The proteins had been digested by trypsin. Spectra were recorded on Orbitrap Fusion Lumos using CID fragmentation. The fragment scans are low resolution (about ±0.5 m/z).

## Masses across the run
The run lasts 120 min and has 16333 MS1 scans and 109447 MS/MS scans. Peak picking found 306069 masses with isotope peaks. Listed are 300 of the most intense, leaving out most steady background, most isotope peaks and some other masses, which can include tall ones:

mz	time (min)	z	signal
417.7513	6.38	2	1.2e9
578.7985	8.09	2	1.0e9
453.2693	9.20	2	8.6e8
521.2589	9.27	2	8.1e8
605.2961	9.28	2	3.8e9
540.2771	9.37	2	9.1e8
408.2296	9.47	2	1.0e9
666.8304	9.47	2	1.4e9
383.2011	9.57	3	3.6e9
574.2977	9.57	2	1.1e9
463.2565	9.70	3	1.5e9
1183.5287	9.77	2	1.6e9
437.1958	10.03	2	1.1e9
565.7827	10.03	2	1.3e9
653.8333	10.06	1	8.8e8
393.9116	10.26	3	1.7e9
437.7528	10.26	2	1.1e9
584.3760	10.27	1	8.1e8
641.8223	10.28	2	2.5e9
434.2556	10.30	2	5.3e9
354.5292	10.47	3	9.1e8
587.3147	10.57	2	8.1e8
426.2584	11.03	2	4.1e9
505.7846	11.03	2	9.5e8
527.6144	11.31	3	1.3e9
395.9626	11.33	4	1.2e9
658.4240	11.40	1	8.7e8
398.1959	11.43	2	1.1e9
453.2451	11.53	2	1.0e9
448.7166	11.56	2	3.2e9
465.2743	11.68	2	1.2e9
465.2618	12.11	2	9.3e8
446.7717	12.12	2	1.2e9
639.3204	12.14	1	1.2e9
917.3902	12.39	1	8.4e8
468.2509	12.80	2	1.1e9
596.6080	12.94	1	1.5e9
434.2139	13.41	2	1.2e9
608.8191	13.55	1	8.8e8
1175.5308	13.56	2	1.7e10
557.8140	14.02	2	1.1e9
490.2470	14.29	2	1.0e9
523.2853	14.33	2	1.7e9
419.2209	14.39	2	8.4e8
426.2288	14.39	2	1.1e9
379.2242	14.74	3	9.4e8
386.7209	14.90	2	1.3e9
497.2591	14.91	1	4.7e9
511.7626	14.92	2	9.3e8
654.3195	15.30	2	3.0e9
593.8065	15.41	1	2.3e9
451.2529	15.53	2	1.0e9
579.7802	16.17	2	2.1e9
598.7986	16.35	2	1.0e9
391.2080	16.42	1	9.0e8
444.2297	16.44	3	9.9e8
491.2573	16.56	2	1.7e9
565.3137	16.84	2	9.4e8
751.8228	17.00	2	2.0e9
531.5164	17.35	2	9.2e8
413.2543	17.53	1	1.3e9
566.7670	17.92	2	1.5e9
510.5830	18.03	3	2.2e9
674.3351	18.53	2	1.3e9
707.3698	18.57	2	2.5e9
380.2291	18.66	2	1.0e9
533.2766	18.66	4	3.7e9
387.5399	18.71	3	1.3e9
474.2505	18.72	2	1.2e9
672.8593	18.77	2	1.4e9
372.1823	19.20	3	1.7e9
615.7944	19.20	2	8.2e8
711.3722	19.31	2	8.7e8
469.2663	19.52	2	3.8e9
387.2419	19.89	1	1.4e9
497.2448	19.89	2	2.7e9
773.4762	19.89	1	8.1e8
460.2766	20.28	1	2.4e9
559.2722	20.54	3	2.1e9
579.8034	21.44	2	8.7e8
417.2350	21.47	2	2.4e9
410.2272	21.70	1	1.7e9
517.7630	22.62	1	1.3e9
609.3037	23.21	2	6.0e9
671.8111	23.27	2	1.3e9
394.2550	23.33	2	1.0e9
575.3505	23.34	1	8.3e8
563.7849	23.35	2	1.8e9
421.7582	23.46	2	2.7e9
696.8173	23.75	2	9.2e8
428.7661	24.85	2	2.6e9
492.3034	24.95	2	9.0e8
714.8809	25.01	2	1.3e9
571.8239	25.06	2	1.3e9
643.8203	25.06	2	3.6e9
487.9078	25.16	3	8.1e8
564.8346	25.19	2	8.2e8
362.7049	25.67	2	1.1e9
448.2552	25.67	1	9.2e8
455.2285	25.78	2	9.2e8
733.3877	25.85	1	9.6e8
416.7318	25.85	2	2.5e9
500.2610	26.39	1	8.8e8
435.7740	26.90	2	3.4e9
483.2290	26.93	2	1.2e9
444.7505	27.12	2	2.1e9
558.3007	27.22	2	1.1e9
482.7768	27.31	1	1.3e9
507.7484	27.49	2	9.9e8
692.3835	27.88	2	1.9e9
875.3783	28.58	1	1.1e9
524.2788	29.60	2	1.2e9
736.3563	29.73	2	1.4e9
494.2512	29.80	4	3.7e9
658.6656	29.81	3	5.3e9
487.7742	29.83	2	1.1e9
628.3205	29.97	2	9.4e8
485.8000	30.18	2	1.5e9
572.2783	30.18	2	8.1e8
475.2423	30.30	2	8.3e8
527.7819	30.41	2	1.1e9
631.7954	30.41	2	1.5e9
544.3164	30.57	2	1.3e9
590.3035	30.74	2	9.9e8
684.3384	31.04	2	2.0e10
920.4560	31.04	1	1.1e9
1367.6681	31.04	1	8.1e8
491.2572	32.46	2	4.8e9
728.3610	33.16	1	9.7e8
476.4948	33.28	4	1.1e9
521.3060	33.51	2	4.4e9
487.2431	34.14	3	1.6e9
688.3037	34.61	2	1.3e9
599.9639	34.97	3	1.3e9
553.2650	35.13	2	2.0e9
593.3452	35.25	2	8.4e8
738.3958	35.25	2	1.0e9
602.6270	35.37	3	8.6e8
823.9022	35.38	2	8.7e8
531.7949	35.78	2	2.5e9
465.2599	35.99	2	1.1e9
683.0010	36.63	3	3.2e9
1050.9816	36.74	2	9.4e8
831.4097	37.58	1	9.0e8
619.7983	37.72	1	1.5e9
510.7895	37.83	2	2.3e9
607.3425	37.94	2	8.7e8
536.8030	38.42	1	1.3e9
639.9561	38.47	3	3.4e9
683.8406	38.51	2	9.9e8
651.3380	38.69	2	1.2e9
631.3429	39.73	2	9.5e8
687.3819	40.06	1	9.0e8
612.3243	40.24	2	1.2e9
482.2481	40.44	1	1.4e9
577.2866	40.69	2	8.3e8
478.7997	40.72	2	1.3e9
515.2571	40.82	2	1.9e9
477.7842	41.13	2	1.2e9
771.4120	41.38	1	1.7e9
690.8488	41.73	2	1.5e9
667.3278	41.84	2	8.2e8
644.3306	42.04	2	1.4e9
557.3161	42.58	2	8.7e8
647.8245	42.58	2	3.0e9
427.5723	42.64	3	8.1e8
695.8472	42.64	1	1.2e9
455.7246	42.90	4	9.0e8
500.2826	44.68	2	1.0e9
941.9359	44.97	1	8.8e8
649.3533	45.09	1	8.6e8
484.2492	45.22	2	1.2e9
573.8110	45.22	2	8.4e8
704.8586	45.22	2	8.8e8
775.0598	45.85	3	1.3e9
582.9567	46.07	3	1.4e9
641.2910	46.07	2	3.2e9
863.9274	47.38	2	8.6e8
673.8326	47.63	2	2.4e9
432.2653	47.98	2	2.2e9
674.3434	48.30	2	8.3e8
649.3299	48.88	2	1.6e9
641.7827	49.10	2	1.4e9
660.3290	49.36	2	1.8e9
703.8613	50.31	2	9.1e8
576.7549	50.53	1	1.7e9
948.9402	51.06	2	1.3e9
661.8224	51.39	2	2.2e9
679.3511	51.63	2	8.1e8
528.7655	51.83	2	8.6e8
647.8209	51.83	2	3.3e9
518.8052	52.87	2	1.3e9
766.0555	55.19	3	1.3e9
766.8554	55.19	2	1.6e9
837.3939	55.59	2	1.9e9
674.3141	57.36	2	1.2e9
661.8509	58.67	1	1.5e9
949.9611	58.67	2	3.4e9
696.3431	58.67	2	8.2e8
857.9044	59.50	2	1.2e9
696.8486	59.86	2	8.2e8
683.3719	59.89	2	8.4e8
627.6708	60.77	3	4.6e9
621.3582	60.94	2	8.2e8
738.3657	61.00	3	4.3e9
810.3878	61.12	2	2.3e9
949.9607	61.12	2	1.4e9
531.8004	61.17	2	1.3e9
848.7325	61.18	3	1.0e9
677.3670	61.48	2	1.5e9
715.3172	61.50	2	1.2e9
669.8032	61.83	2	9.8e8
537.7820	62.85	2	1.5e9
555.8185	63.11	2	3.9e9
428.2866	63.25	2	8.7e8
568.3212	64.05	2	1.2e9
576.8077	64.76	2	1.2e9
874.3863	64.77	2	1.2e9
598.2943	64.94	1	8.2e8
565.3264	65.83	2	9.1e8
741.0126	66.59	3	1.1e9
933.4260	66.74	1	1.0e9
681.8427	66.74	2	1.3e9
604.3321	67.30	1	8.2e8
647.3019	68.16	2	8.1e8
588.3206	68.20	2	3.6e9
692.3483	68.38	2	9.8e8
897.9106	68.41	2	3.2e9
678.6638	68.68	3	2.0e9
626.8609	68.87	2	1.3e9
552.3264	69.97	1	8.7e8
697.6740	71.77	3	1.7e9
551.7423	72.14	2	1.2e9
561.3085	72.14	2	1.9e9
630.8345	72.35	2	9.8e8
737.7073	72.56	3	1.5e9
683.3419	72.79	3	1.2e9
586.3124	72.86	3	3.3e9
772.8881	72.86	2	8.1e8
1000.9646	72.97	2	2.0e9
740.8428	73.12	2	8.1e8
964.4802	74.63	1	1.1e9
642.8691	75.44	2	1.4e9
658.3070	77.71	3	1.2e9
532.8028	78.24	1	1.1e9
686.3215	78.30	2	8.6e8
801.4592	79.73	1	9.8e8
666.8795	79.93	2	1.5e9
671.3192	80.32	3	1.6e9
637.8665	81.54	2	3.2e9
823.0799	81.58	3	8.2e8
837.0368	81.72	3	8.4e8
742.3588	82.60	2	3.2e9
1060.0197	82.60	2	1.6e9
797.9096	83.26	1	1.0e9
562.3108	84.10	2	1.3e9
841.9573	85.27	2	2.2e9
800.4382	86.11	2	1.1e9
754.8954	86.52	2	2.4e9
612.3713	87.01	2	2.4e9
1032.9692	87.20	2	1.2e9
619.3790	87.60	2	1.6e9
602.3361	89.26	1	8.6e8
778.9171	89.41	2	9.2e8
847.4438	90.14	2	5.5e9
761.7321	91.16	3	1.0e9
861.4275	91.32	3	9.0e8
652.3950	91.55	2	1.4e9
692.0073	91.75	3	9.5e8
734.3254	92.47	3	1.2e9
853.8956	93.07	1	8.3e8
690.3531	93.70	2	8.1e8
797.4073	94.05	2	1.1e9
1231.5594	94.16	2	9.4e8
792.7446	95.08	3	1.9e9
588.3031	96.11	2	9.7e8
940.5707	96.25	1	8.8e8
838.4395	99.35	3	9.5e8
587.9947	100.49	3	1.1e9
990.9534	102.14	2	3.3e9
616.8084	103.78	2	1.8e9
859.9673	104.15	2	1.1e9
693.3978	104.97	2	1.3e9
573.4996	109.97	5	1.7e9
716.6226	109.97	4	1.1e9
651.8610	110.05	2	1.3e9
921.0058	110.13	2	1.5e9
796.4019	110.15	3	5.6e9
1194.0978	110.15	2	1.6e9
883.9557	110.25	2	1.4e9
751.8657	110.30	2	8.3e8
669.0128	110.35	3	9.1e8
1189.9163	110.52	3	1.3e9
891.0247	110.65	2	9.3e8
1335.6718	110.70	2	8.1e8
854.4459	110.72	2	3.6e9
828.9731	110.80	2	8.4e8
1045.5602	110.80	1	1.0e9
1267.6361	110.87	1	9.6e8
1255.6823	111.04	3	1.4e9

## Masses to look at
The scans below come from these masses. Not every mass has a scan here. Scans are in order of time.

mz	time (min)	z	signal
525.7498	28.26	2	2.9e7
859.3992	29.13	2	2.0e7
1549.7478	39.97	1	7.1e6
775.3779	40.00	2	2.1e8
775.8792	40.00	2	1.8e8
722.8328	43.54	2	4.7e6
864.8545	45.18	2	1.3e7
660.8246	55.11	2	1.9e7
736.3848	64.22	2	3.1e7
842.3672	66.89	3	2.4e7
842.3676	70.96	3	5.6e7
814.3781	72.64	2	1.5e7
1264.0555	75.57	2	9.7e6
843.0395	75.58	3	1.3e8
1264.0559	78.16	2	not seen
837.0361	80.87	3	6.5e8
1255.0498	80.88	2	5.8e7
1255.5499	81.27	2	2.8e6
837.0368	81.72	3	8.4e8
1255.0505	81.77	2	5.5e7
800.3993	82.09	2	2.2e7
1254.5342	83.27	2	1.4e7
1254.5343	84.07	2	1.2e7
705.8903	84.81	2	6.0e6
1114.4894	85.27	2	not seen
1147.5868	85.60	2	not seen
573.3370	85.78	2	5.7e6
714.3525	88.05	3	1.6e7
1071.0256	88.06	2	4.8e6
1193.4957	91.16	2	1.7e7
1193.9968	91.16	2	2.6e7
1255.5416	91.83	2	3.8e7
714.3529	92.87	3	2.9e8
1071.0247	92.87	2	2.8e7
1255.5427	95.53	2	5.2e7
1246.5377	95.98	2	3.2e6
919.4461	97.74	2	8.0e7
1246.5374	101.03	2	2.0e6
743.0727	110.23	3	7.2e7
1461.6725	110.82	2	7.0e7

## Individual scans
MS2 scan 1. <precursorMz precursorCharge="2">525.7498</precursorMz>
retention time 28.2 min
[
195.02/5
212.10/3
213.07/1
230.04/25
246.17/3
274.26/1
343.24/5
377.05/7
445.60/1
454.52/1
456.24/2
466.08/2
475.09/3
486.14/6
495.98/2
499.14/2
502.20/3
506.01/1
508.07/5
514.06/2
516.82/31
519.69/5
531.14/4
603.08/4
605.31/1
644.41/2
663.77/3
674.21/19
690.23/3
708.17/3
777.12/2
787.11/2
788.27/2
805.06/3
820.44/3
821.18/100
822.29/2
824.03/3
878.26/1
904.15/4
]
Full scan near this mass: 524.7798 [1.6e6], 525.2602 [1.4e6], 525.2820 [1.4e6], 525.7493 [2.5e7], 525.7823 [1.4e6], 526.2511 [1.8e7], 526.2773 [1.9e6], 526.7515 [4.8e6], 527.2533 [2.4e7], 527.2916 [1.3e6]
Fragment matches: 246.17 is y2 +VK; 603.08 is y4 +C(+125.05)E; 674.21 is y5 +A; 821.18 is y6 +F; 475.09 is y7²⁺ +Q; 230.04 is b2 +TQ; 377.05 is b3 +F; 805.06 is b6 +AC(+125.05)E; 904.15 is b7 +V; 212.10 is b2-H2O; 788.27 is b6-NH3; 777.12 is a6; 516.82 is prec-H2O²⁺; 822.29 is y6 iso1
Suggested sequence: TQFAC(+125.05)EVK
Confidence in the match: confident, 99%

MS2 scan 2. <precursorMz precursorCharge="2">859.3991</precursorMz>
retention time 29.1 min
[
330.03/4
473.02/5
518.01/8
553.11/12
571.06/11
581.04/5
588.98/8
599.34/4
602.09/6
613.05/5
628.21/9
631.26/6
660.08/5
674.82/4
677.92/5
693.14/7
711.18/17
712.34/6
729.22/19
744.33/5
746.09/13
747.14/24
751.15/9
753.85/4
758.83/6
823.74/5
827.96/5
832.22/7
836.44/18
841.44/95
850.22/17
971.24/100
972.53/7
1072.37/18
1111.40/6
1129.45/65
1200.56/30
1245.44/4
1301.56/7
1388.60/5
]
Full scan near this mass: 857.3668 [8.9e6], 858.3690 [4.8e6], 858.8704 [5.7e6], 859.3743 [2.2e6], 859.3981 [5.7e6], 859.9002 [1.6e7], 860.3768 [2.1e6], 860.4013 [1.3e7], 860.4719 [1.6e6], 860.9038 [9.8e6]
Fragment matches: 473.02 is y3 +YYK; 602.09 is y4 +E; 746.09 is y6 +GS; 971.24 is y8 +PQ; 1072.37 is y9 +T; 1129.45 is y10 +G; 1200.56 is y11 +A; 1301.56 is y12 +T; 1388.60 is y13 +S; 751.15 is y14²⁺ +L; 330.03 is b3 +TDL; 518.01 is b5 +ST; 588.98 is b6 +A; 747.14 is b8 +GT; 1245.44 is b13; 1111.40 is y10-H2O; 571.06 is b6-H2O; 628.21 is b7-H2O; 729.22 is b8-H2O or y6-NH3; 850.22 is prec-H2O²⁺
Suggested sequence: TDLSTAGTPQGSEYYK
Confidence in the match: confident, 99%

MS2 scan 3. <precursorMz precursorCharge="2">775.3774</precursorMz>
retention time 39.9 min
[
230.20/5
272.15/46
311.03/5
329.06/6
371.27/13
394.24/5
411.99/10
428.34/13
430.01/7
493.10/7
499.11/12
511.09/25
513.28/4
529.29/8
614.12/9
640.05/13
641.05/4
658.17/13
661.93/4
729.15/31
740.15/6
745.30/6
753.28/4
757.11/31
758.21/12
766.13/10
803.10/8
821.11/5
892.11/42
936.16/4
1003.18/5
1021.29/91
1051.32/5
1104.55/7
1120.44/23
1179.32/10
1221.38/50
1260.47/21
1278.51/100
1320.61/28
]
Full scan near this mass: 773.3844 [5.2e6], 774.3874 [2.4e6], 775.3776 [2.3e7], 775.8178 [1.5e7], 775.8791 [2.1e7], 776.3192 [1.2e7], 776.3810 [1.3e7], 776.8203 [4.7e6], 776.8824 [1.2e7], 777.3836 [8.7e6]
Fragment matches: 272.15 is y2 +PR; 371.27 is y3 +V; 428.34 is y4 +G; 499.11 is y5 +A; 614.12 is y6 +D; 729.15 is y7 +D; 892.11 is y8 +Y; 1021.29 is y9 +E; 1120.44 is y10 +V; 1221.38 is y11 +T; 1320.61 is y12 +V; 329.06 is b3 +TQV; 430.01 is b4 +T; 529.29 is b5 +V; 658.17 is b6 +E; 821.11 is b7 +Y; 936.16 is b8 +D; 1051.32 is b9 +D; 1179.32 is b11 +AG; 1278.51 is b12 +V; 1003.18 is y9-H2O; 311.03 is b3-H2O; 411.99 is b4-H2O; 640.05 is b6-H2O; 803.10 is b7-H2O; 1260.47 is b12-H2O; 511.09 is b5-H2O or y9²⁺; 766.13 is prec-H2O²⁺
Suggested sequence: TQVTVEYDDAGVPR
Confidence in the match: confident, 99%

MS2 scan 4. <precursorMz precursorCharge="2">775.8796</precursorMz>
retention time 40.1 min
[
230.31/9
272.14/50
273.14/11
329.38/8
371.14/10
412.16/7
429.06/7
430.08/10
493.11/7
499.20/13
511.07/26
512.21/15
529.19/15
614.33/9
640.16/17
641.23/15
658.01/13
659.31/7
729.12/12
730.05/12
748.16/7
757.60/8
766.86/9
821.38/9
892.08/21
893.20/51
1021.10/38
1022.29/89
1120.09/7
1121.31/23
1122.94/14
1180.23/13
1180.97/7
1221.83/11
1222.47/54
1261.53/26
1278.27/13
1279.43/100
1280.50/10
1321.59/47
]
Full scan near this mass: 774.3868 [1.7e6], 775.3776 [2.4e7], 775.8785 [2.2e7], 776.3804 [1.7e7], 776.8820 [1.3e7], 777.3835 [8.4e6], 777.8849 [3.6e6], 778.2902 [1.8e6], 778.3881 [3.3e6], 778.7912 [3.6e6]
Fragment matches: 272.14 is y2 +PR; 371.14 is y3 +V; 499.20 is y5 +AG; 614.33 is y6 +D; 729.12 is y7 +D; 892.08 is y8 +Y; 1021.10 is y9 +E; 430.08 is b4; 529.19 is b5 +V; 658.01 is b6 +E; 821.38 is b7 +Y; 1278.27 is b12; 412.16 is b4-H2O; 640.16 is b6-H2O; 1261.53 is b12-NH3; 511.07 is b5-H2O or y9²⁺
Suggested sequence: TQVTVEYDDAGVPR as its M+1 isotope
Confidence in the match: confident, 99%

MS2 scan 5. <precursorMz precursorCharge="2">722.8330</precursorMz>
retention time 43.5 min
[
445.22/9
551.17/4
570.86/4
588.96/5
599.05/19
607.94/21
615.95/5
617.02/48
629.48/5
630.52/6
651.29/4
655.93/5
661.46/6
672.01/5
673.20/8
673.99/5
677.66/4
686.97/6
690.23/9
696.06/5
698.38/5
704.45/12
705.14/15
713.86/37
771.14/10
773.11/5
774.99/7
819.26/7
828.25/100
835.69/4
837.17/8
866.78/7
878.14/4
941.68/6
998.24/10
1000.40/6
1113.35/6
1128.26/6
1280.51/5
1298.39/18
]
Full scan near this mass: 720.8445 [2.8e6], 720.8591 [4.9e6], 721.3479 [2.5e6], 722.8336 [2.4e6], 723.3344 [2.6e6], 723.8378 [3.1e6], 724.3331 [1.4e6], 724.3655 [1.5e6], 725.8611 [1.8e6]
Fragment matches: 445.22 is y4; 771.14 is y6 +YY; 828.25 is y7 +G; 998.24 is y9 +GI; 1113.35 is y10 +D; 617.02 is b6; 837.17 is b8 +GY; 1000.40 is b9 +Y; 1128.26 is b10 +Q; 1298.39 is b12 +AV; 599.05 is b6-H2O; 819.26 is b8-H2O; 1280.51 is b12-H2O; 607.94 is y5 or y11²⁺; 713.86 is prec-H2O²⁺
Suggested sequence: DDTDGIGYYQAVK
Confidence in the match: confident, 99%

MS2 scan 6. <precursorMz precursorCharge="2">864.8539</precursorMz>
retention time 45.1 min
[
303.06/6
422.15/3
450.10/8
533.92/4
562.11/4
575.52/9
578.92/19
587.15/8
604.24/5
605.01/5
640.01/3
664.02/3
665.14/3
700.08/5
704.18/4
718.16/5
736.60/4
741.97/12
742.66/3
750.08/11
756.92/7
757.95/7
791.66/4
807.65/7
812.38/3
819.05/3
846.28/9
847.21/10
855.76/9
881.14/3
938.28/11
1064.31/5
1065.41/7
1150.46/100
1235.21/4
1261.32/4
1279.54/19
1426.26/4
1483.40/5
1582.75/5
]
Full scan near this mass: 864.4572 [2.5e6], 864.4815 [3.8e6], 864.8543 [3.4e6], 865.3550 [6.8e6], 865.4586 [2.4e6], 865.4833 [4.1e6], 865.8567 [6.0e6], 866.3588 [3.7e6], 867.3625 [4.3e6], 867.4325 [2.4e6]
Fragment matches: 750.08 is y6; 881.14 is y7 +M; 938.28 is y8 +G; 1150.46 is y10 +PD; 575.52 is y10²⁺; 1279.54 is y11 +E; 1483.40 is y13 +GF; 303.06 is b3 +NMG; 450.10 is b4 +F; 578.92 is b5 +E; 1582.75 is b14; 1261.32 is y11-H2O; 562.11 is b5-NH3; 422.15 is a4; 855.76 is prec-H2O²⁺
Suggested sequence: NMGFEPDGMSQEQMK
Confidence in the match: confident, 99%

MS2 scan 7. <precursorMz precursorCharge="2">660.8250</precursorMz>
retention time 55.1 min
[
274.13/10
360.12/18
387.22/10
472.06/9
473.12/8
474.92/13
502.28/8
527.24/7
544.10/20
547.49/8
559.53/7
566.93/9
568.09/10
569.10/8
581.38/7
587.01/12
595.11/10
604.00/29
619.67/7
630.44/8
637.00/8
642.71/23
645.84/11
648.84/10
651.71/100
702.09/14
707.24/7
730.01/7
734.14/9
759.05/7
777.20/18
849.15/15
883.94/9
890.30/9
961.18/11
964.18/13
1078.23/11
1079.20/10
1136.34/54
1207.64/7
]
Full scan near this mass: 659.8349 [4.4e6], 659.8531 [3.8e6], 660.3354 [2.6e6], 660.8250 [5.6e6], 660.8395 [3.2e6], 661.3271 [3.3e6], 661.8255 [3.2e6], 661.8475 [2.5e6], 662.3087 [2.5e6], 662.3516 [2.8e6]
Fragment matches: 274.13 is y2 +VR; 387.22 is y3 +I; 587.01 is y5 +EA; 702.09 is y6 +D; 849.15 is y7 +F; 964.18 is y8 +D; 1136.34 is y10 +GD; 604.00 is y11²⁺ +A; 472.06 is b5; 734.14 is b7 +FD; 559.53 is y10-H2O²⁺; 595.11 is y11-H2O²⁺; 651.71 is prec-H2O²⁺
Suggested sequence: LAGDDFDEAIVR
Confidence in the match: confident, 99%

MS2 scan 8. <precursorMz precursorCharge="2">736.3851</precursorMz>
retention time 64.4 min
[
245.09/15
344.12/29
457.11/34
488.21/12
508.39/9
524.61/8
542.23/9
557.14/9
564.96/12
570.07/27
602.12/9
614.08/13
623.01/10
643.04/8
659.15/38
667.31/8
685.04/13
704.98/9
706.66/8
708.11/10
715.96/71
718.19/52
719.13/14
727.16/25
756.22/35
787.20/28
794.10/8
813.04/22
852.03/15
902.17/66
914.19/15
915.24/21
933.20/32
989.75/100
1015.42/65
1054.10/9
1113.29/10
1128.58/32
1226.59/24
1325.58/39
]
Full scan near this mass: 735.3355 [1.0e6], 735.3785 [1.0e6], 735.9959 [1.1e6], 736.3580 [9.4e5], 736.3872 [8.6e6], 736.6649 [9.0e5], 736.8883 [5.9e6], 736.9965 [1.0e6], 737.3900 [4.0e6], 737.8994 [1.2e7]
Fragment matches: 488.21 is y4; 602.12 is y5 +N; 659.15 is y6 +G; 715.96 is y7 +G; 787.20 is y8 +A; 902.17 is y9 +D; 1015.42 is y10 +L; 508.39 is y10²⁺; 1128.58 is y11 +I; 564.96 is y11²⁺; 614.08 is y12²⁺ +V; 245.09 is b2 +DE; 344.12 is b3 +V; 457.11 is b4 +I; 570.07 is b5 +L; 685.04 is b6 +D; 756.22 is b7 +A; 813.04 is b8 +G; 1113.29 is b11 +GNE; 1226.59 is b12 +I; 1325.58 is b13 +V; 667.31 is b6-H2O; 542.23 is a5; 727.16 is prec-H2O²⁺
Suggested sequence: DEVILDAGGNEIVK
Confidence in the match: confident, 99%

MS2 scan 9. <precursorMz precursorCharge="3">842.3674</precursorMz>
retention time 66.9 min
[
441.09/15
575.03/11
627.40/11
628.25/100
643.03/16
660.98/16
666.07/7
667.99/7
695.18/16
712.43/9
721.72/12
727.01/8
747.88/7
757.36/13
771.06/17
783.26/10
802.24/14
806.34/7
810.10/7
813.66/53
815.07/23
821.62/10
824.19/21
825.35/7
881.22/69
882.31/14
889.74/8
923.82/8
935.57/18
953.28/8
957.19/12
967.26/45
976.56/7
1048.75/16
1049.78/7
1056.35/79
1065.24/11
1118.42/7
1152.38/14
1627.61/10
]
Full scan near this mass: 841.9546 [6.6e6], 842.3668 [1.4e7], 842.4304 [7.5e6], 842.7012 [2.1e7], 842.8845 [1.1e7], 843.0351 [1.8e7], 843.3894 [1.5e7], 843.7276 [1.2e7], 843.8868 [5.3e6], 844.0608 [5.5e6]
Fragment matches: 881.22 is y7; 441.09 is y7²⁺; 695.18 is y12²⁺; 810.10 is y14²⁺ +MV; 923.82 is y15²⁺ +C(+125.05); 967.26 is y16²⁺ +S; 976.56 is y8-H2O; 721.72 is b12-H2O²⁺; 757.36 is b13-H2O²⁺; 1627.61 is b14-NH3; 813.66 is b14-H2O²⁺; 1048.75 is y17²⁺ or y9-NH3; 882.31 is y7 iso1
Suggested sequence: QGDQYSC(+125.05)MVGHEALPM(+15.99)NFTQK
Confidence in the match: fairly confident, 90%

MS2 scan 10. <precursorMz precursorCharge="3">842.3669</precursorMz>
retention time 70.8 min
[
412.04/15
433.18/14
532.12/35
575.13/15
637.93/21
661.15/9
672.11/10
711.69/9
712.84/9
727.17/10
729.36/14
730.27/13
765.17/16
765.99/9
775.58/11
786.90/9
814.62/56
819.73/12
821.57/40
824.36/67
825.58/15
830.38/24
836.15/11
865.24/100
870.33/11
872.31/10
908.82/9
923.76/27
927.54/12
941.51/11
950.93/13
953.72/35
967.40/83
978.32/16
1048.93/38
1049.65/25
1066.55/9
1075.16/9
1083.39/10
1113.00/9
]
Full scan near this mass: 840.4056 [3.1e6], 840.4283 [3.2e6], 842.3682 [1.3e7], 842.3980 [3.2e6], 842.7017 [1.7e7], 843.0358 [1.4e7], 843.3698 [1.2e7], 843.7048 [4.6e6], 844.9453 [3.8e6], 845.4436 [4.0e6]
Fragment matches: 865.24 is y7; 978.32 is y8 +L; 1049.65 is y9 +A; 923.76 is y15²⁺; 967.40 is y16²⁺ +S; 1048.93 is y17²⁺ +Y; 1113.00 is y18²⁺ +Q; 1075.16 is b18²⁺; 412.04 is b4-NH3; 575.13 is b5-NH3; 661.15 is b6-H2O; 765.17 is b13-H2O²⁺; 870.33 is b15-H2O²⁺; 433.18 is y7²⁺ or y11-H2O³⁺
Suggested sequence: QGDQYSC(+125.05)M(+15.99)VGHEALPMNFTQK
Confidence in the match: fairly confident, 90%

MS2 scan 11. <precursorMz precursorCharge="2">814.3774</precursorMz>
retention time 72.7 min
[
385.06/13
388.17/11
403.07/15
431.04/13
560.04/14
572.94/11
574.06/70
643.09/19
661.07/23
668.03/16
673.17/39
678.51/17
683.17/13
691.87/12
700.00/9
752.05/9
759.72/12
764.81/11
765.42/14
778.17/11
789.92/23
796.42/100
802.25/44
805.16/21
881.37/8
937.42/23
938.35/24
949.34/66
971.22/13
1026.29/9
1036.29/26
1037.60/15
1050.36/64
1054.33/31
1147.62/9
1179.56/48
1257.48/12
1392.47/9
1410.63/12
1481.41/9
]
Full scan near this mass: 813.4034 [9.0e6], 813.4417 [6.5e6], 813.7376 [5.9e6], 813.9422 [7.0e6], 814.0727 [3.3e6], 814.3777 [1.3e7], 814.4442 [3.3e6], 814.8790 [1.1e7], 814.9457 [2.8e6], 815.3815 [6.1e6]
Fragment matches: 388.17 is y4; 574.06 is y6 +GE; 673.17 is y7 +V; 802.25 is y8 +E; 949.34 is y9 +F; 1050.36 is y10 +T; 1179.56 is y11 +E; 1054.33 is b9; 1410.63 is b13; 1481.41 is b14 +A; 431.04 is b4-H2O; 560.04 is b5-H2O; 661.07 is b6-H2O; 1036.29 is b9-H2O; 1392.47 is b13-H2O; 1026.29 is a9; 805.16 is prec-H2O²⁺
Suggested sequence: EDGFETFEVGEAVAK
Confidence in the match: confident, 99%

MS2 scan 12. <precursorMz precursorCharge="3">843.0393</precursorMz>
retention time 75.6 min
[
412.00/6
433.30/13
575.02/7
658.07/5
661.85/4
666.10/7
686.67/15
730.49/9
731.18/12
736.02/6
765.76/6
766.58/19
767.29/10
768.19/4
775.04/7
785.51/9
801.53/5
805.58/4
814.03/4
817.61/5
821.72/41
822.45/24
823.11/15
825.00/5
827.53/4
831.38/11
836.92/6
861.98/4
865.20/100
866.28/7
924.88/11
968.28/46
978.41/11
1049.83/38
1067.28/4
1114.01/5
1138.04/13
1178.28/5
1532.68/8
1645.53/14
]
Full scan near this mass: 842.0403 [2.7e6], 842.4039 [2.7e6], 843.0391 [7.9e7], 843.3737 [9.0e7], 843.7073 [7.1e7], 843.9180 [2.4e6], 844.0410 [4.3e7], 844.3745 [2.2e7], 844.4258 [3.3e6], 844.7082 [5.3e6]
Fragment matches: 865.20 is y7; 978.41 is y8 +L; 1049.83 is y9 +A; 658.07 is y11²⁺ +HE; 686.67 is y12²⁺ +G; 412.00 is b4-NH3; 575.02 is b5-NH3; 821.72 is b14-H2O²⁺; 433.30 is y7²⁺ or y11-H2O³⁺; 866.28 is y7 iso1
Suggested sequence: QGDQYSC(+125.05)M(+15.99)VGHEALPMNFTQK as its M+2 isotope
Confidence in the match: fairly confident, 85%

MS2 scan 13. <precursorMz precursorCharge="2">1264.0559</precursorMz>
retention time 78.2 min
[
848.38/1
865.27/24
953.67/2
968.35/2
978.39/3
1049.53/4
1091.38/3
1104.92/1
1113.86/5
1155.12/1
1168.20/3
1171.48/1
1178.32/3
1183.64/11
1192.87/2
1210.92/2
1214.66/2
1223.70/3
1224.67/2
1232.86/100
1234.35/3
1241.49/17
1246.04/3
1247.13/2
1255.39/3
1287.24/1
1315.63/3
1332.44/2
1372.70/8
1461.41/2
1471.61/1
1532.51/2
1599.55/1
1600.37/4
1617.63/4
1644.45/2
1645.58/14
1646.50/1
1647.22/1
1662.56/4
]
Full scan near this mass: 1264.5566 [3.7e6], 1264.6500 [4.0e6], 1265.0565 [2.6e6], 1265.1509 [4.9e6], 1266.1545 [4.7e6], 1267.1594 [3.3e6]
Fragment matches: 865.27 is y7; 978.39 is y8 +L; 1049.53 is y9 +A; 1315.63 is y11 +HE; 1372.70 is y12 +G
Suggested sequence: QGDQYSC(+125.05)M(+15.99)VGHEALPMNFTQK as its M+2 isotope
Confidence in the match: fairly confident, 85%

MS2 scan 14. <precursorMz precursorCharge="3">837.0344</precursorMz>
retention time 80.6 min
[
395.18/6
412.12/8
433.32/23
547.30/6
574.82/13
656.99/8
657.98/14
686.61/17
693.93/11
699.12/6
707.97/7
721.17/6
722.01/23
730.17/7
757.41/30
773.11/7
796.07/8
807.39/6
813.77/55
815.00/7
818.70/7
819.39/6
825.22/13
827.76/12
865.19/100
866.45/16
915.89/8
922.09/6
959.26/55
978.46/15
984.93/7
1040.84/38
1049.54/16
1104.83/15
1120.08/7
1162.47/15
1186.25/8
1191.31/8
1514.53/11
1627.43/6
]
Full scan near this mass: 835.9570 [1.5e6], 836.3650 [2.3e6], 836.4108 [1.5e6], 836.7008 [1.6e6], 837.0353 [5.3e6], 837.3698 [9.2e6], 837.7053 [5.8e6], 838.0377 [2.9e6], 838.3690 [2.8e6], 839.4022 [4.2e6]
Against scan 10, this peptide measures about 16.00 Da lighter. Recurring here: that scan's y7, y8 and y9. Shifted by that mass, divided by the ion's charge: scan 10's y15²⁺ to 915.89, y16²⁺ to 959.26, y17²⁺ to 1040.84, y18²⁺ to 1104.83.
Fragment matches: 865.19 is y7; 978.46 is y8 +L; 1049.54 is y9 +A; 686.61 is y12²⁺ +GHE; 915.89 is y15²⁺ +C(+125.05)MV; 959.26 is y16²⁺ +S; 1040.84 is y17²⁺ +Y; 1104.83 is y18²⁺ +Q; 1162.47 is y19²⁺ +D; 1191.31 is y20²⁺ +G; 412.12 is b4-NH3; 722.01 is b12-H2O²⁺; 1514.53 is b13-NH3; 757.41 is b13-H2O²⁺; 813.77 is b14-H2O²⁺; 984.93 is b17-H2O²⁺; 433.32 is y7²⁺ or y11-H2O³⁺
Suggested sequence: QGDQYSC(+125.05)MVGHEALPMNFTQK
Confidence in the match: confident, 99%

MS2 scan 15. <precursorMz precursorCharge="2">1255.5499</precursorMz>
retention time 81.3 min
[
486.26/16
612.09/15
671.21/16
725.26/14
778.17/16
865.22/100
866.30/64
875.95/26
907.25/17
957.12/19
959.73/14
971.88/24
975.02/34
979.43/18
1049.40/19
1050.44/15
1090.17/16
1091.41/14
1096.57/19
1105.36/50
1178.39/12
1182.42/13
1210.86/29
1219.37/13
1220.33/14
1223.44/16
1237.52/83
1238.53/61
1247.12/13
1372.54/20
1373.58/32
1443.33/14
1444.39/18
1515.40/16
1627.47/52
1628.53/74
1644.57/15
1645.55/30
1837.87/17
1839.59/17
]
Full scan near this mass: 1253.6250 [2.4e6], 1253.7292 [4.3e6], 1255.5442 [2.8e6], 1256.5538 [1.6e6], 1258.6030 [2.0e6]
Fragment matches: 865.22 is y7; 1049.40 is y9 +AL; 1178.39 is y10 +E; 1372.54 is y12 +GH; 959.73 is y16²⁺; 1105.36 is y18²⁺ +QY; 907.25 is b7; 1644.57 is b14; 1443.33 is b12-NH3; 1627.47 is b14-NH3; 866.30 is y7 iso1; 1050.44 is y9 iso1
Suggested sequence: QGDQYSC(+125.05)MVGHEALPMNFTQK as its M+1 isotope
Confidence in the match: leaning, 75%
Could also be: QGDQYSC(+125.05)MVGHEALPMN(+0.98)FTQK - doubtful, 5%; QGDQ(+0.98)YSC(+125.05)MVGHEALPMNFTQK - doubtful, 5%

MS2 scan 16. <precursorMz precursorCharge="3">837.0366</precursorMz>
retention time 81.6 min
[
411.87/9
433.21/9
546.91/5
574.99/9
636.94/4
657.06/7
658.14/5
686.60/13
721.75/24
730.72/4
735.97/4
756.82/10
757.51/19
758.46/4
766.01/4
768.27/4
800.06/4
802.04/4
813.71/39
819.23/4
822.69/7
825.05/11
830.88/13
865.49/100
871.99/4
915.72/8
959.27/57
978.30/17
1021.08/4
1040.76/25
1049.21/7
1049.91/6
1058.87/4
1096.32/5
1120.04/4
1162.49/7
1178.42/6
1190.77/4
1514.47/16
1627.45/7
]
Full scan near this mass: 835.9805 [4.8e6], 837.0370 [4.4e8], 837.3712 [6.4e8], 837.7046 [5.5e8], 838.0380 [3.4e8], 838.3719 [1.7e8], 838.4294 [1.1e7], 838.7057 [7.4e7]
Same precursor as scan 14. The peaks in common include scan 14's y7, y8, y9, y12²⁺, y15²⁺, y16²⁺, y17²⁺ and y19²⁺.
Fragment matches: 768.27 is y6; 865.49 is y7 +P; 978.30 is y8 +L; 1049.21 is y9 +A; 1178.42 is y10 +E; 686.60 is y12²⁺ +GH; 802.04 is y14²⁺ +MV; 915.72 is y15²⁺ +C(+125.05); 959.27 is y16²⁺ +S; 1040.76 is y17²⁺ +Y; 1162.49 is y19²⁺ +DQ; 1190.77 is y20²⁺ +G; 730.72 is b12²⁺; 822.69 is b14²⁺ +AL; 411.87 is b4-NH3; 574.99 is b5-NH3; 1021.08 is b8-NH3; 721.75 is b12-H2O²⁺; 1514.47 is b13-NH3; 1627.45 is b14-NH3; 813.71 is b14-H2O²⁺; 433.21 is y7²⁺ or y11-H2O³⁺; 757.51 is b13-H2O²⁺ or b13-NH3²⁺; 830.88 is prec-H2O³⁺
Suggested sequence: QGDQYSC(+125.05)MVGHEALPMNFTQK
Confidence in the match: confident, 99%

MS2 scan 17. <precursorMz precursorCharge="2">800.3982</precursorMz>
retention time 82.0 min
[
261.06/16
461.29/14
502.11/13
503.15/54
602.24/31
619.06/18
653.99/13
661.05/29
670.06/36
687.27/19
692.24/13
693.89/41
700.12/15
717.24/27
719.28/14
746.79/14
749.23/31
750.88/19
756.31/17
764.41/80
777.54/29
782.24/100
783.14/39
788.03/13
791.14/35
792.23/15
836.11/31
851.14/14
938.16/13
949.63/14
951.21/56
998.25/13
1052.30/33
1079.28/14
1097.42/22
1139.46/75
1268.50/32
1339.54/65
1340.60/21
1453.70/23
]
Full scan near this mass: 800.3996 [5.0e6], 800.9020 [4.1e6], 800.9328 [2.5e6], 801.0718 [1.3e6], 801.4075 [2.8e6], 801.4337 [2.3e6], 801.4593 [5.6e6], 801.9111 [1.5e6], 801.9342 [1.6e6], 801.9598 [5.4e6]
Fragment matches: 503.15 is y4; 602.24 is y5 +V; 749.23 is y6 +F; 836.11 is y7 +S; 951.21 is y8 +D; 1052.30 is y9 +T; 1139.46 is y10 +S; 1268.50 is y11 +E; 1339.54 is y12 +A; 670.06 is y12²⁺; 261.06 is b2 +FL; 461.29 is b4 +AE; 764.41 is b7 +STD; 851.14 is b8 +S; 998.25 is b9 +F; 1097.42 is b10 +V; 1453.70 is b13 +NEL; 1079.28 is b10-H2O; 791.14 is prec-H2O²⁺
Suggested sequence: FLAESTDSFVNELK
Confidence in the match: confident, 99%

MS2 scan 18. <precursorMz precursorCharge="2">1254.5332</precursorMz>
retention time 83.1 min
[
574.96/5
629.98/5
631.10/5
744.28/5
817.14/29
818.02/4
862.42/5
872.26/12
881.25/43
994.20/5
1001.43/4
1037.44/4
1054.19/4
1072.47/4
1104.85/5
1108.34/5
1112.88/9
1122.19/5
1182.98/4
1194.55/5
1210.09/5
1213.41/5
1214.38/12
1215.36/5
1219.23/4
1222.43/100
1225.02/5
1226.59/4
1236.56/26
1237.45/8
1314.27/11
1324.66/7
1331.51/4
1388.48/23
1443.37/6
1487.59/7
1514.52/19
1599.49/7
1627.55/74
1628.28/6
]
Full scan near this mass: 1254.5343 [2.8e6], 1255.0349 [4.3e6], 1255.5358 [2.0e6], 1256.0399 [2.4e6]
Fragment matches: 881.25 is y7; 994.20 is y8 +L; 1194.55 is y10 +EA; 1331.51 is y11 +H; 1388.48 is y12 +G; 1487.59 is y13 +V; 744.28 is y13²⁺; 1112.88 is y18²⁺; 574.96 is b5; 1314.27 is b11; 1443.37 is b12 +E; 1514.52 is b13 +A; 1627.55 is b14 +L; 872.26 is b7-H2O; 1599.49 is a14
Suggested sequence: (-17.03)-QGDQYSC(+125.05)MVGHEALPM(+15.99)NFTQK
Confidence in the match: confident, 99%

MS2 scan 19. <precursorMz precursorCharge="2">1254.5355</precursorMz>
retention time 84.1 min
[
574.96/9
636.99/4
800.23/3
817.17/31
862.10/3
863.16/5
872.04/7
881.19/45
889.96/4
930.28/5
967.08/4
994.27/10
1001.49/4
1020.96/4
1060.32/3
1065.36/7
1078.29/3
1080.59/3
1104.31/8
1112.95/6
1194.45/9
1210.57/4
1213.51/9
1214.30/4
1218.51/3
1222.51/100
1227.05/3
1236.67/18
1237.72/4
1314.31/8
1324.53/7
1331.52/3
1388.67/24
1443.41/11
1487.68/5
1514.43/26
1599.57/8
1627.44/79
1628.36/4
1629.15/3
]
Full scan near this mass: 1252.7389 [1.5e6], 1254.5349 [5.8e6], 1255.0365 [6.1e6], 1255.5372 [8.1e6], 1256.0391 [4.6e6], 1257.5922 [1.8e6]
Same precursor as scan 18. Shared peaks include scan 18's b14, y7, y8, y10, y11, y12, y13 and y18²⁺.
Fragment matches: 881.19 is y7; 994.27 is y8 +L; 1065.36 is y9 +A; 1194.45 is y10 +E; 1331.52 is y11 +H; 1388.67 is y12 +G; 1487.68 is y13 +V; 1112.95 is y18²⁺; 574.96 is b5; 1314.31 is b11; 1443.41 is b12 +E; 1514.43 is b13 +A; 1627.44 is b14 +L; 872.04 is b7-H2O; 862.10 is a7; 1599.57 is a14; 1628.36 is b14 iso1
Suggested sequence: (-17.03)-QGDQYSC(+125.05)MVGHEALPM(+15.99)NFTQK
Confidence in the match: confident, 98%

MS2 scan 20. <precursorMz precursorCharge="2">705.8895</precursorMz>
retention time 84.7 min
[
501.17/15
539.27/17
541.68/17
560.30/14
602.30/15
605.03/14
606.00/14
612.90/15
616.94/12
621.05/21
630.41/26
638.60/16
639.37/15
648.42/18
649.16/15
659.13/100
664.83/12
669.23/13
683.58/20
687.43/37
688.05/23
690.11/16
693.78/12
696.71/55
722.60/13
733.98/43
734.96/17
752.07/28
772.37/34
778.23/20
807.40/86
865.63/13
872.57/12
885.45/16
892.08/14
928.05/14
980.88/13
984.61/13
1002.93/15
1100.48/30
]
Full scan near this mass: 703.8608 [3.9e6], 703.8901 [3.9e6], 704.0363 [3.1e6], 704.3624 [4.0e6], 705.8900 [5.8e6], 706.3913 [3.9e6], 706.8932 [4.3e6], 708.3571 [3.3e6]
Fragment matches: 501.17 is y5; 602.30 is y6 +T; 659.13 is y7 +G; 772.37 is y8 +L; 885.45 is y9 +L; 1100.48 is y12 +GGT; 696.71 is prec-H2O²⁺
Suggested sequence: YFGGTLLGTGGLVR
Confidence in the match: fairly confident, 90%

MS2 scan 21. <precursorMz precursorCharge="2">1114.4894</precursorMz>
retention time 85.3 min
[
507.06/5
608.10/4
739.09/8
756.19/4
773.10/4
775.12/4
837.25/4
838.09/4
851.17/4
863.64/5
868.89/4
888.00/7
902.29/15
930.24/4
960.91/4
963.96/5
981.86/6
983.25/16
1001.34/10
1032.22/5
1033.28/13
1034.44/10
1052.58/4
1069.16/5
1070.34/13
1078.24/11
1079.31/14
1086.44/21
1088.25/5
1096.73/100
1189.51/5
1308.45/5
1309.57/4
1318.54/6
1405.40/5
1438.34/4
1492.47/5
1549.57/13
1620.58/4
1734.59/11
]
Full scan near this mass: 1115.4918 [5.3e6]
Fragment matches: 507.06 is y4; 739.09 is y6 +MT; 902.29 is y7 +Y; 1088.25 is y8 +W; 1189.51 is y9 +T; 1318.54 is y10 +E; 1405.40 is y11 +S; 1492.47 is y12 +S; 1549.57 is y13 +G; 775.12 is y13²⁺; 1734.59 is y16 +GGA; 960.91 is y18²⁺ +SV; 1070.34 is y8-H2O; 1033.28 is y19-H2O²⁺; 1308.45 is b14-H2O; 1309.57 is b14-H2O iso1
Suggested sequence: SGYSVGGAGSSETWYMTAFNR
Confidence in the match: confident, 99%

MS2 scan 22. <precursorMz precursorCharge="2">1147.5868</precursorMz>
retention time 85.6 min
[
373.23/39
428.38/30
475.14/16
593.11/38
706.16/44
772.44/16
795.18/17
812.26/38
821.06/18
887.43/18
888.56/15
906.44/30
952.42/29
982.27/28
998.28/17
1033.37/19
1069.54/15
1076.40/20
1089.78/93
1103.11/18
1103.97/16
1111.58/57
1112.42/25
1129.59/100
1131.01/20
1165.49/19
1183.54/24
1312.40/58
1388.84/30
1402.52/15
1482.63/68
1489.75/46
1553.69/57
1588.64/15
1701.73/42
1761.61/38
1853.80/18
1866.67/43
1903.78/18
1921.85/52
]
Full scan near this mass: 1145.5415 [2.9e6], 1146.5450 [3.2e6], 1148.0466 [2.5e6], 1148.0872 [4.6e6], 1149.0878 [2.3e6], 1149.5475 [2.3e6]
Fragment matches: 373.23 is y3 +PEK; 593.11 is y5 +GY; 706.16 is y6 +I; 906.44 is y8 +SI; 1069.54 is y9 +Y; 1183.54 is y10 +N; 1312.40 is y11 +E; 1482.63 is y13 +GI; 1553.69 is y14 +A; 1853.80 is y17 +ATQ; 998.28 is y19²⁺ +AA; 812.26 is b9; 982.27 is b11 +GI; 1111.58 is b12 +E; 1388.84 is b14 +NY; 1588.64 is b16 +SI; 1701.73 is b17 +I; 1921.85 is b19 +GY; 1165.49 is y10-H2O; 1103.11 is y21-H2O²⁺; 795.18 is b9-NH3; 1903.78 is b19-H2O; 1112.42 is b12 iso1
Suggested sequence: ALNAAATQAGIENYSIIGYPEK
Confidence in the match: confident, 99%

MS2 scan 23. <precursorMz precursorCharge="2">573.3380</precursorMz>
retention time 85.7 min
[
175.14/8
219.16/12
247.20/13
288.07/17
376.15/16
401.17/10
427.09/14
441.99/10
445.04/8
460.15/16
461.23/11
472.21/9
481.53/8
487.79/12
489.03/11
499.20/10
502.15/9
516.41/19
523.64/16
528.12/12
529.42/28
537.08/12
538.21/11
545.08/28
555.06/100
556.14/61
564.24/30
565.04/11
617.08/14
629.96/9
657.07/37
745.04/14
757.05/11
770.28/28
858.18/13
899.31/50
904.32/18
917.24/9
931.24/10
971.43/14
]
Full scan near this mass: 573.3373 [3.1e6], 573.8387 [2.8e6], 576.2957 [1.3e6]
Fragment matches: 175.14 is y1 +R; 288.07 is y2 +L; 401.17 is y3 +I; 657.07 is y5 +QQ; 770.28 is y6 +L; 899.31 is y7 +E; 523.64 is y8²⁺ +F; 247.20 is b2 +VF; 376.15 is b3 +E; 617.08 is b5 +LQ; 745.04 is b6 +Q; 858.18 is b7 +I; 971.43 is b8 +L; 564.24 is prec-H2O²⁺
Suggested sequence: VFELQQILR
Confidence in the match: confident, 99%

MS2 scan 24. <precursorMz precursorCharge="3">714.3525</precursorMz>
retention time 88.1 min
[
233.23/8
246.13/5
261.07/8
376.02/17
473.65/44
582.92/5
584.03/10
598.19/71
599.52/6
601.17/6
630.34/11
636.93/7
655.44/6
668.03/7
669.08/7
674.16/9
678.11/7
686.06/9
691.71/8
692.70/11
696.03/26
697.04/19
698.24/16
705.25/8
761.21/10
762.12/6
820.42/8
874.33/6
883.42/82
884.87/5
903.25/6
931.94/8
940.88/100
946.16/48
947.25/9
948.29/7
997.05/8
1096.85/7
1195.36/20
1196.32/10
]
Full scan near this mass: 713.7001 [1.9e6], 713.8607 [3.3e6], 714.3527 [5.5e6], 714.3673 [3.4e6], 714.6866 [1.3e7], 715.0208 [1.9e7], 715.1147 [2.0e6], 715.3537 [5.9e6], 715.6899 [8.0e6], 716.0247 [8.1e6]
Fragment matches: 946.16 is y8; 473.65 is y8²⁺; 883.42 is y15²⁺; 940.88 is y16²⁺ +D; 261.07 is b2 +FL; 376.02 is b3 +D; 820.42 is b7; 1195.36 is b10 +EFV; 598.19 is b10²⁺; 874.33 is y15-H2O²⁺; 931.94 is y16-H2O²⁺; 233.23 is a2; 947.25 is y8 iso1; 1196.32 is b10 iso1
Suggested sequence: FLDPPLHEFVPTDEEDIK
Confidence in the match: confident, 99%

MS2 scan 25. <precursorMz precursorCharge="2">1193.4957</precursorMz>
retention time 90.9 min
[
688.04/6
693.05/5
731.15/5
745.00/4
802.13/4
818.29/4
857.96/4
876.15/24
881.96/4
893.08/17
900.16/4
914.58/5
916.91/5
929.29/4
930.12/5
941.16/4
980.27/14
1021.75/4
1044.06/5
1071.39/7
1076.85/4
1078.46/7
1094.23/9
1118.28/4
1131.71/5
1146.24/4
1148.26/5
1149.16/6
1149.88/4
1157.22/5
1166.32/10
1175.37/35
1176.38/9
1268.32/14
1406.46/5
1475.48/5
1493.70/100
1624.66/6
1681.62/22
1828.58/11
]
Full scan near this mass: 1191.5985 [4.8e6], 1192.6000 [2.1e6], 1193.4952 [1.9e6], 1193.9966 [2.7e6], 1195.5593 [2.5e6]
Fragment matches: 980.27 is y7; 1094.23 is y8 +N; 1268.32 is y10 +SS; 1493.70 is y13 +PGA; 1624.66 is y14 +M; 1681.62 is y15 +G; 1828.58 is y16 +F; 893.08 is b8; 1118.28 is b11 +PGA; 1406.46 is b14 +SSN; 688.04 is b6-NH3; 745.00 is b7-NH3; 876.15 is b8-NH3
Suggested sequence: NWDAAFGMPGASSNPC(+125.05)SETYR
Confidence in the match: fairly confident, 90%

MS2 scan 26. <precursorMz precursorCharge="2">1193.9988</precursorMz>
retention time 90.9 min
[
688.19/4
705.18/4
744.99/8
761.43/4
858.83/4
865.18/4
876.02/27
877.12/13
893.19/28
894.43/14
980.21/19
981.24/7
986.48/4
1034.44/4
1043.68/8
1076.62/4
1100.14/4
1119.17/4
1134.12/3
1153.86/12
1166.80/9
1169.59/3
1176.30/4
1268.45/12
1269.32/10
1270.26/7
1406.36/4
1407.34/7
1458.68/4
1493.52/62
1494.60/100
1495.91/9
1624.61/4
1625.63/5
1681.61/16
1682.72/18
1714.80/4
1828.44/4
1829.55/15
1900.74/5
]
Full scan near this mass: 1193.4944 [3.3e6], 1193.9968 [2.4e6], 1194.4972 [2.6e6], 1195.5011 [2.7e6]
Fragment matches: 980.21 is y7; 1268.45 is y10 +SSN; 1493.52 is y13 +PGA; 1624.61 is y14 +M; 1681.61 is y15 +G; 705.18 is b6; 893.19 is b8 +GM; 1406.36 is b14; 1034.44 is y19-H2O²⁺; 688.19 is b6-NH3; 981.24 is y7 iso1; 1269.32 is y10 iso1; 1625.63 is y14 iso1; 1682.72 is y15 iso1
Suggested sequence: NWDAAFGMPGASSNPC(+125.05)SETYR as its M+1 isotope
Confidence in the match: fairly confident, 90%

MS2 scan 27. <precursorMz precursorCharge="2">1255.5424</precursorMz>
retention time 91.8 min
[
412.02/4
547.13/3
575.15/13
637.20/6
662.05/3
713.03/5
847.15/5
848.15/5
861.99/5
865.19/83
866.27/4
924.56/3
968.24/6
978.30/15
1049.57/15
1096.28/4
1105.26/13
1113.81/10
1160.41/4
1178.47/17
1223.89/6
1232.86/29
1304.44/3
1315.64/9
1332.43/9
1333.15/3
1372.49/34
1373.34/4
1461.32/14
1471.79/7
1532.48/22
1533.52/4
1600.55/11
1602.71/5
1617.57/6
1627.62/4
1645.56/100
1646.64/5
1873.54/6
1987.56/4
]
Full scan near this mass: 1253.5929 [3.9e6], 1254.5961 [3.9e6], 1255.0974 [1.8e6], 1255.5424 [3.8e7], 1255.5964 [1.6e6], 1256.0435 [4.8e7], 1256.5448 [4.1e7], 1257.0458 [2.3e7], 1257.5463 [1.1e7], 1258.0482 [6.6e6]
Relative to scan 16, the neutral mass is about 0.98 Da heavier. The peaks in common include scan 16's y7, y8, y9 and y10.
Fragment matches: 637.20 is y5; 865.19 is y7 +PM; 978.30 is y8 +L; 1049.57 is y9 +A; 1178.47 is y10 +E; 1315.64 is y11 +H; 1372.49 is y12 +G; 1471.79 is y13 +V; 1602.71 is y14 +M; 1105.26 is y18²⁺; 1332.43 is b11; 1461.32 is b12 +E; 1532.48 is b13 +A; 1645.56 is b14 +L; 1873.54 is b16 +PM; 1987.56 is b17 +N; 847.15 is y7-H2O; 1160.41 is y10-H2O; 412.02 is b4-H2O; 575.15 is b5-H2O; 662.05 is b6-H2O; 1627.62 is b14-H2O; 1304.44 is a11; 1617.57 is a14; 866.27 is y7 iso1; 1373.34 is y12 iso1; 1533.52 is b13 iso1; 1646.64 is b14 iso1
Suggested sequence: Q(+0.98)GDQYSC(+125.05)MVGHEALPMNFTQK
Confidence in the match: fairly confident, 85%
Could also be: QGDQ(+0.98)YSC(+125.05)MVGHEALPMNFTQK - doubtful, 10%

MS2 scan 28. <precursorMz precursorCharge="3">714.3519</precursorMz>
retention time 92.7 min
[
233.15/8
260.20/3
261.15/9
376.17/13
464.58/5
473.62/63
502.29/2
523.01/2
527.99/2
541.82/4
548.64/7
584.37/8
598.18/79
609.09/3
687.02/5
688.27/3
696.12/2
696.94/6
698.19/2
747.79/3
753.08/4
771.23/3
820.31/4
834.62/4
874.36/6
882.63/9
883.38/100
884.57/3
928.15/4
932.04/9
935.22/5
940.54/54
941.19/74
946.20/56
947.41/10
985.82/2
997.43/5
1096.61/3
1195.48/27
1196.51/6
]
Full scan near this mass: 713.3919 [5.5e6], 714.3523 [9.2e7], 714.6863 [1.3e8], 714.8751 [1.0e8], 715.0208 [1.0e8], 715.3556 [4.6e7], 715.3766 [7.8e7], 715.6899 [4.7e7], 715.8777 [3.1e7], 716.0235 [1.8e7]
Same precursor as scan 24, but 5 min later. Shared peaks include scan 24's b3, b7, b10, b10²⁺, y8, y8²⁺, y15²⁺ and y16²⁺.
Fragment matches: 260.20 is y2 +IK; 946.20 is y8; 473.62 is y8²⁺; 883.38 is y15²⁺; 941.19 is y16²⁺ +D; 997.43 is y17²⁺ +L; 261.15 is b2 +FL; 376.17 is b3 +D; 820.31 is b7; 1096.61 is b9 +EF; 548.64 is b9²⁺; 1195.48 is b10 +V; 598.18 is b10²⁺; 932.04 is y16-H2O²⁺; 233.15 is a2; 1196.51 is b10 iso1
Suggested sequence: FLDPPLHEFVPTDEEDIK
Confidence in the match: confident, 99%

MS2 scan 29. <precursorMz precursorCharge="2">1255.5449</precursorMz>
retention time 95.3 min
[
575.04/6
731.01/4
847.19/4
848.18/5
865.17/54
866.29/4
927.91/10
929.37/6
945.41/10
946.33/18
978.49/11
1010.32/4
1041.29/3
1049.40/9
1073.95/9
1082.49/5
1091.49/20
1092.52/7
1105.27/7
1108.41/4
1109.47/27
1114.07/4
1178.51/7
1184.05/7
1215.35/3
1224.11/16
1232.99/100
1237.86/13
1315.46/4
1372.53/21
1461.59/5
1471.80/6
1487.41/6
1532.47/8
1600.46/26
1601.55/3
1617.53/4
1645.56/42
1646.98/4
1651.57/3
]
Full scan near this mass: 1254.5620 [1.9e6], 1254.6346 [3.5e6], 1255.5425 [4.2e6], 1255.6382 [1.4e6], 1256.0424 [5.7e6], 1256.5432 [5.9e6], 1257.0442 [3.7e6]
Fragment matches: 865.17 is y7; 978.49 is y8 +L; 1049.40 is y9 +A; 1178.51 is y10 +E; 1372.53 is y12 +GH; 1461.59 is b12; 1532.47 is b13 +A; 1645.56 is b14 +L; 575.04 is b5-H2O; 1109.47 is b19-H2O²⁺; 1617.53 is a14; 866.29 is y7 iso1
Suggested sequence: QGDQ(+0.98)YSC(+125.05)MVGHEALPMNFTQK
Confidence in the match: tentative, 45%
Could also be: Q(+0.98)GDQYSC(+125.05)MVGHEALPMNFTQK - doubtful, 35%

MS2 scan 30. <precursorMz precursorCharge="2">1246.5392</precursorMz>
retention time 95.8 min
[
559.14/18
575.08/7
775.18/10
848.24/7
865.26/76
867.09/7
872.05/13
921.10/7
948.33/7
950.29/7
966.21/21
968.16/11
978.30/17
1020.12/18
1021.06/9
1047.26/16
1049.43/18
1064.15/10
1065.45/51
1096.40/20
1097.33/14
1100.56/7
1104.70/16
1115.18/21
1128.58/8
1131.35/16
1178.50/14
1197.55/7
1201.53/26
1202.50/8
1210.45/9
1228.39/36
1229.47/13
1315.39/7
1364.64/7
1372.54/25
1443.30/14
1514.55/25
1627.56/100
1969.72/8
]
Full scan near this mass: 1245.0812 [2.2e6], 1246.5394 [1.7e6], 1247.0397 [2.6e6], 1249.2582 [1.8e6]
Compared with scan 18, the neutral mass is about 15.99 Da lighter. Shared peaks include scan 18's b5, b12, b13 and b14. Moved by the same mass: scan 18's y7 to 865.26, y8 to 978.30, y10 to 1178.50, y12 to 1372.54.
Fragment matches: 865.26 is y7; 978.30 is y8 +L; 1049.43 is y9 +A; 1178.50 is y10 +E; 1372.54 is y12 +GH; 575.08 is b5; 1443.30 is b12; 1514.55 is b13 +A; 1627.56 is b14 +L; 1969.72 is b17 +PMN; 848.24 is y7-NH3; 950.29 is y16-H2O²⁺; 872.05 is b7-H2O; 1100.56 is b19-H2O²⁺
Suggested sequence: (-17.03)-QGDQYSC(+125.05)MVGHEALPMNFTQK
Confidence in the match: confident, 99%

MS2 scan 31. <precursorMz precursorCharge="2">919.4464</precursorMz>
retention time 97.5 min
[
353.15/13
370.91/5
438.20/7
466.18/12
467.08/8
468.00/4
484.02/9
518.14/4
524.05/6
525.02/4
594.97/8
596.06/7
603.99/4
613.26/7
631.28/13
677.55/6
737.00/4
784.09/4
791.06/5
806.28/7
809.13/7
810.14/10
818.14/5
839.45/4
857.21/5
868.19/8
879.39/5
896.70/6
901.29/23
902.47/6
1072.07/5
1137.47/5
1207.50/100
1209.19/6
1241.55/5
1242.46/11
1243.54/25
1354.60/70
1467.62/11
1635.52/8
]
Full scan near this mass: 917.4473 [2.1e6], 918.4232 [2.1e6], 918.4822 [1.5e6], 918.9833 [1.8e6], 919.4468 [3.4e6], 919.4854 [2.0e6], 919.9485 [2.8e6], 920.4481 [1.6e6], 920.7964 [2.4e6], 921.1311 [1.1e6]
Fragment matches: 868.19 is y7; 1207.50 is y10 +PEI; 1354.60 is y11 +F; 1467.62 is y12 +I; 791.06 is y13²⁺ +L; 484.02 is b4; 631.28 is b5 +F; 353.15 is b3-H2O; 466.18 is b4-H2O; 613.26 is b5-H2O; 839.45 is b7-H2O
Suggested sequence: EQLIFPEINYDDVDK
Confidence in the match: fairly confident, 90%

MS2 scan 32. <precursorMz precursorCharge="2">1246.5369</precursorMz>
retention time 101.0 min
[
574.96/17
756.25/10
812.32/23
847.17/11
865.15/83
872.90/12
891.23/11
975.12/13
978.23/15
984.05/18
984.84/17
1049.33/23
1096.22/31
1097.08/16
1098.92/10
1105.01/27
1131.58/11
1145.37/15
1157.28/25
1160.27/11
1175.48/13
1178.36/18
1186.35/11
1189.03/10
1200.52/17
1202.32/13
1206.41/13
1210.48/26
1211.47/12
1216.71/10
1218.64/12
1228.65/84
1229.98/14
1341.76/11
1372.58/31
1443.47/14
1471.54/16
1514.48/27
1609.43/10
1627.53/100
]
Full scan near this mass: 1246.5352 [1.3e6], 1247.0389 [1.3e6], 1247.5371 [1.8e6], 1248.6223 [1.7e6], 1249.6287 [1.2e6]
The same precursor as scan 30, but 5 min later. The peaks in common include scan 30's b12, b13, b14, y7, y8, y9, y10 and y12.
Fragment matches: 865.15 is y7; 978.23 is y8 +L; 1049.33 is y9 +A; 1178.36 is y10 +E; 1372.58 is y12 +GH; 1471.54 is y13 +V; 1105.01 is y18²⁺; 574.96 is b5; 1443.47 is b12; 1514.48 is b13 +A; 1627.53 is b14 +L; 847.17 is y7-H2O; 872.90 is b7-NH3; 1609.43 is b14-H2O; 1160.27 is b10-NH3 or y10-H2O
Suggested sequence: (-17.03)-QGDQYSC(+125.05)MVGHEALPMNFTQK
Confidence in the match: fairly confident, 90%

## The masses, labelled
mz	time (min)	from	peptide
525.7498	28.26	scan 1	TQFAC(+125.05)EVK
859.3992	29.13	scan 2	TDLSTAGTPQGSEYYK
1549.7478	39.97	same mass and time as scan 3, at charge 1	TQVTVEYDDAGVPR
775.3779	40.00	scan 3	TQVTVEYDDAGVPR
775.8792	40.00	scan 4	TQVTVEYDDAGVPR as its M+1 isotope
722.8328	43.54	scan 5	DDTDGIGYYQAVK
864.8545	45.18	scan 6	NMGFEPDGMSQEQMK
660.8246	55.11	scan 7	LAGDDFDEAIVR
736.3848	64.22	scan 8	DEVILDAGGNEIVK
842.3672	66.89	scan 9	QGDQYSC(+125.05)MVGHEALPM(+15.99)NFTQK
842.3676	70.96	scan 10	QGDQYSC(+125.05)M(+15.99)VGHEALPMNFTQK
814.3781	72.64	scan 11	EDGFETFEVGEAVAK
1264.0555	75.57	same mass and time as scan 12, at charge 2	QGDQYSC(+125.05)M(+15.99)VGHEALPMNFTQK as its M+2 isotope
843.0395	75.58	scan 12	QGDQYSC(+125.05)M(+15.99)VGHEALPMNFTQK as its M+2 isotope
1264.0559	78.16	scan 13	QGDQYSC(+125.05)M(+15.99)VGHEALPMNFTQK as its M+2 isotope
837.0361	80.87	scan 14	QGDQYSC(+125.05)MVGHEALPMNFTQK
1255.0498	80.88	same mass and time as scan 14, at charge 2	QGDQYSC(+125.05)MVGHEALPMNFTQK
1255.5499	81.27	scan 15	QGDQYSC(+125.05)MVGHEALPMNFTQK as its M+1 isotope (uncertain)
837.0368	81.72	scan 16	QGDQYSC(+125.05)MVGHEALPMNFTQK
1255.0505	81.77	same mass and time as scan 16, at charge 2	QGDQYSC(+125.05)MVGHEALPMNFTQK
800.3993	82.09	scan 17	FLAESTDSFVNELK
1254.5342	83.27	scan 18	(-17.03)-QGDQYSC(+125.05)MVGHEALPM(+15.99)NFTQK
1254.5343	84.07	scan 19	(-17.03)-QGDQYSC(+125.05)MVGHEALPM(+15.99)NFTQK
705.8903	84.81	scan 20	YFGGTLLGTGGLVR
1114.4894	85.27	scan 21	SGYSVGGAGSSETWYMTAFNR
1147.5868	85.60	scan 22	ALNAAATQAGIENYSIIGYPEK
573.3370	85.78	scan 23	VFELQQILR
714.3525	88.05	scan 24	FLDPPLHEFVPTDEEDIK
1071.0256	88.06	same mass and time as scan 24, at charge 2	FLDPPLHEFVPTDEEDIK
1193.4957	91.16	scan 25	NWDAAFGMPGASSNPC(+125.05)SETYR
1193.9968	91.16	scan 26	NWDAAFGMPGASSNPC(+125.05)SETYR as its M+1 isotope
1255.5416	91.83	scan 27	Q(+0.98)GDQYSC(+125.05)MVGHEALPMNFTQK (site uncertain)
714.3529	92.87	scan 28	FLDPPLHEFVPTDEEDIK
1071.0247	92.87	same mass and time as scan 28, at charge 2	FLDPPLHEFVPTDEEDIK
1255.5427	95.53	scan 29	QGDQ(+0.98)YSC(+125.05)MVGHEALPMNFTQK (only a guess)
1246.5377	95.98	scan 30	(-17.03)-QGDQYSC(+125.05)MVGHEALPMNFTQK
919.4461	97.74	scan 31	EQLIFPEINYDDVDK
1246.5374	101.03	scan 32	(-17.03)-QGDQYSC(+125.05)MVGHEALPMNFTQK
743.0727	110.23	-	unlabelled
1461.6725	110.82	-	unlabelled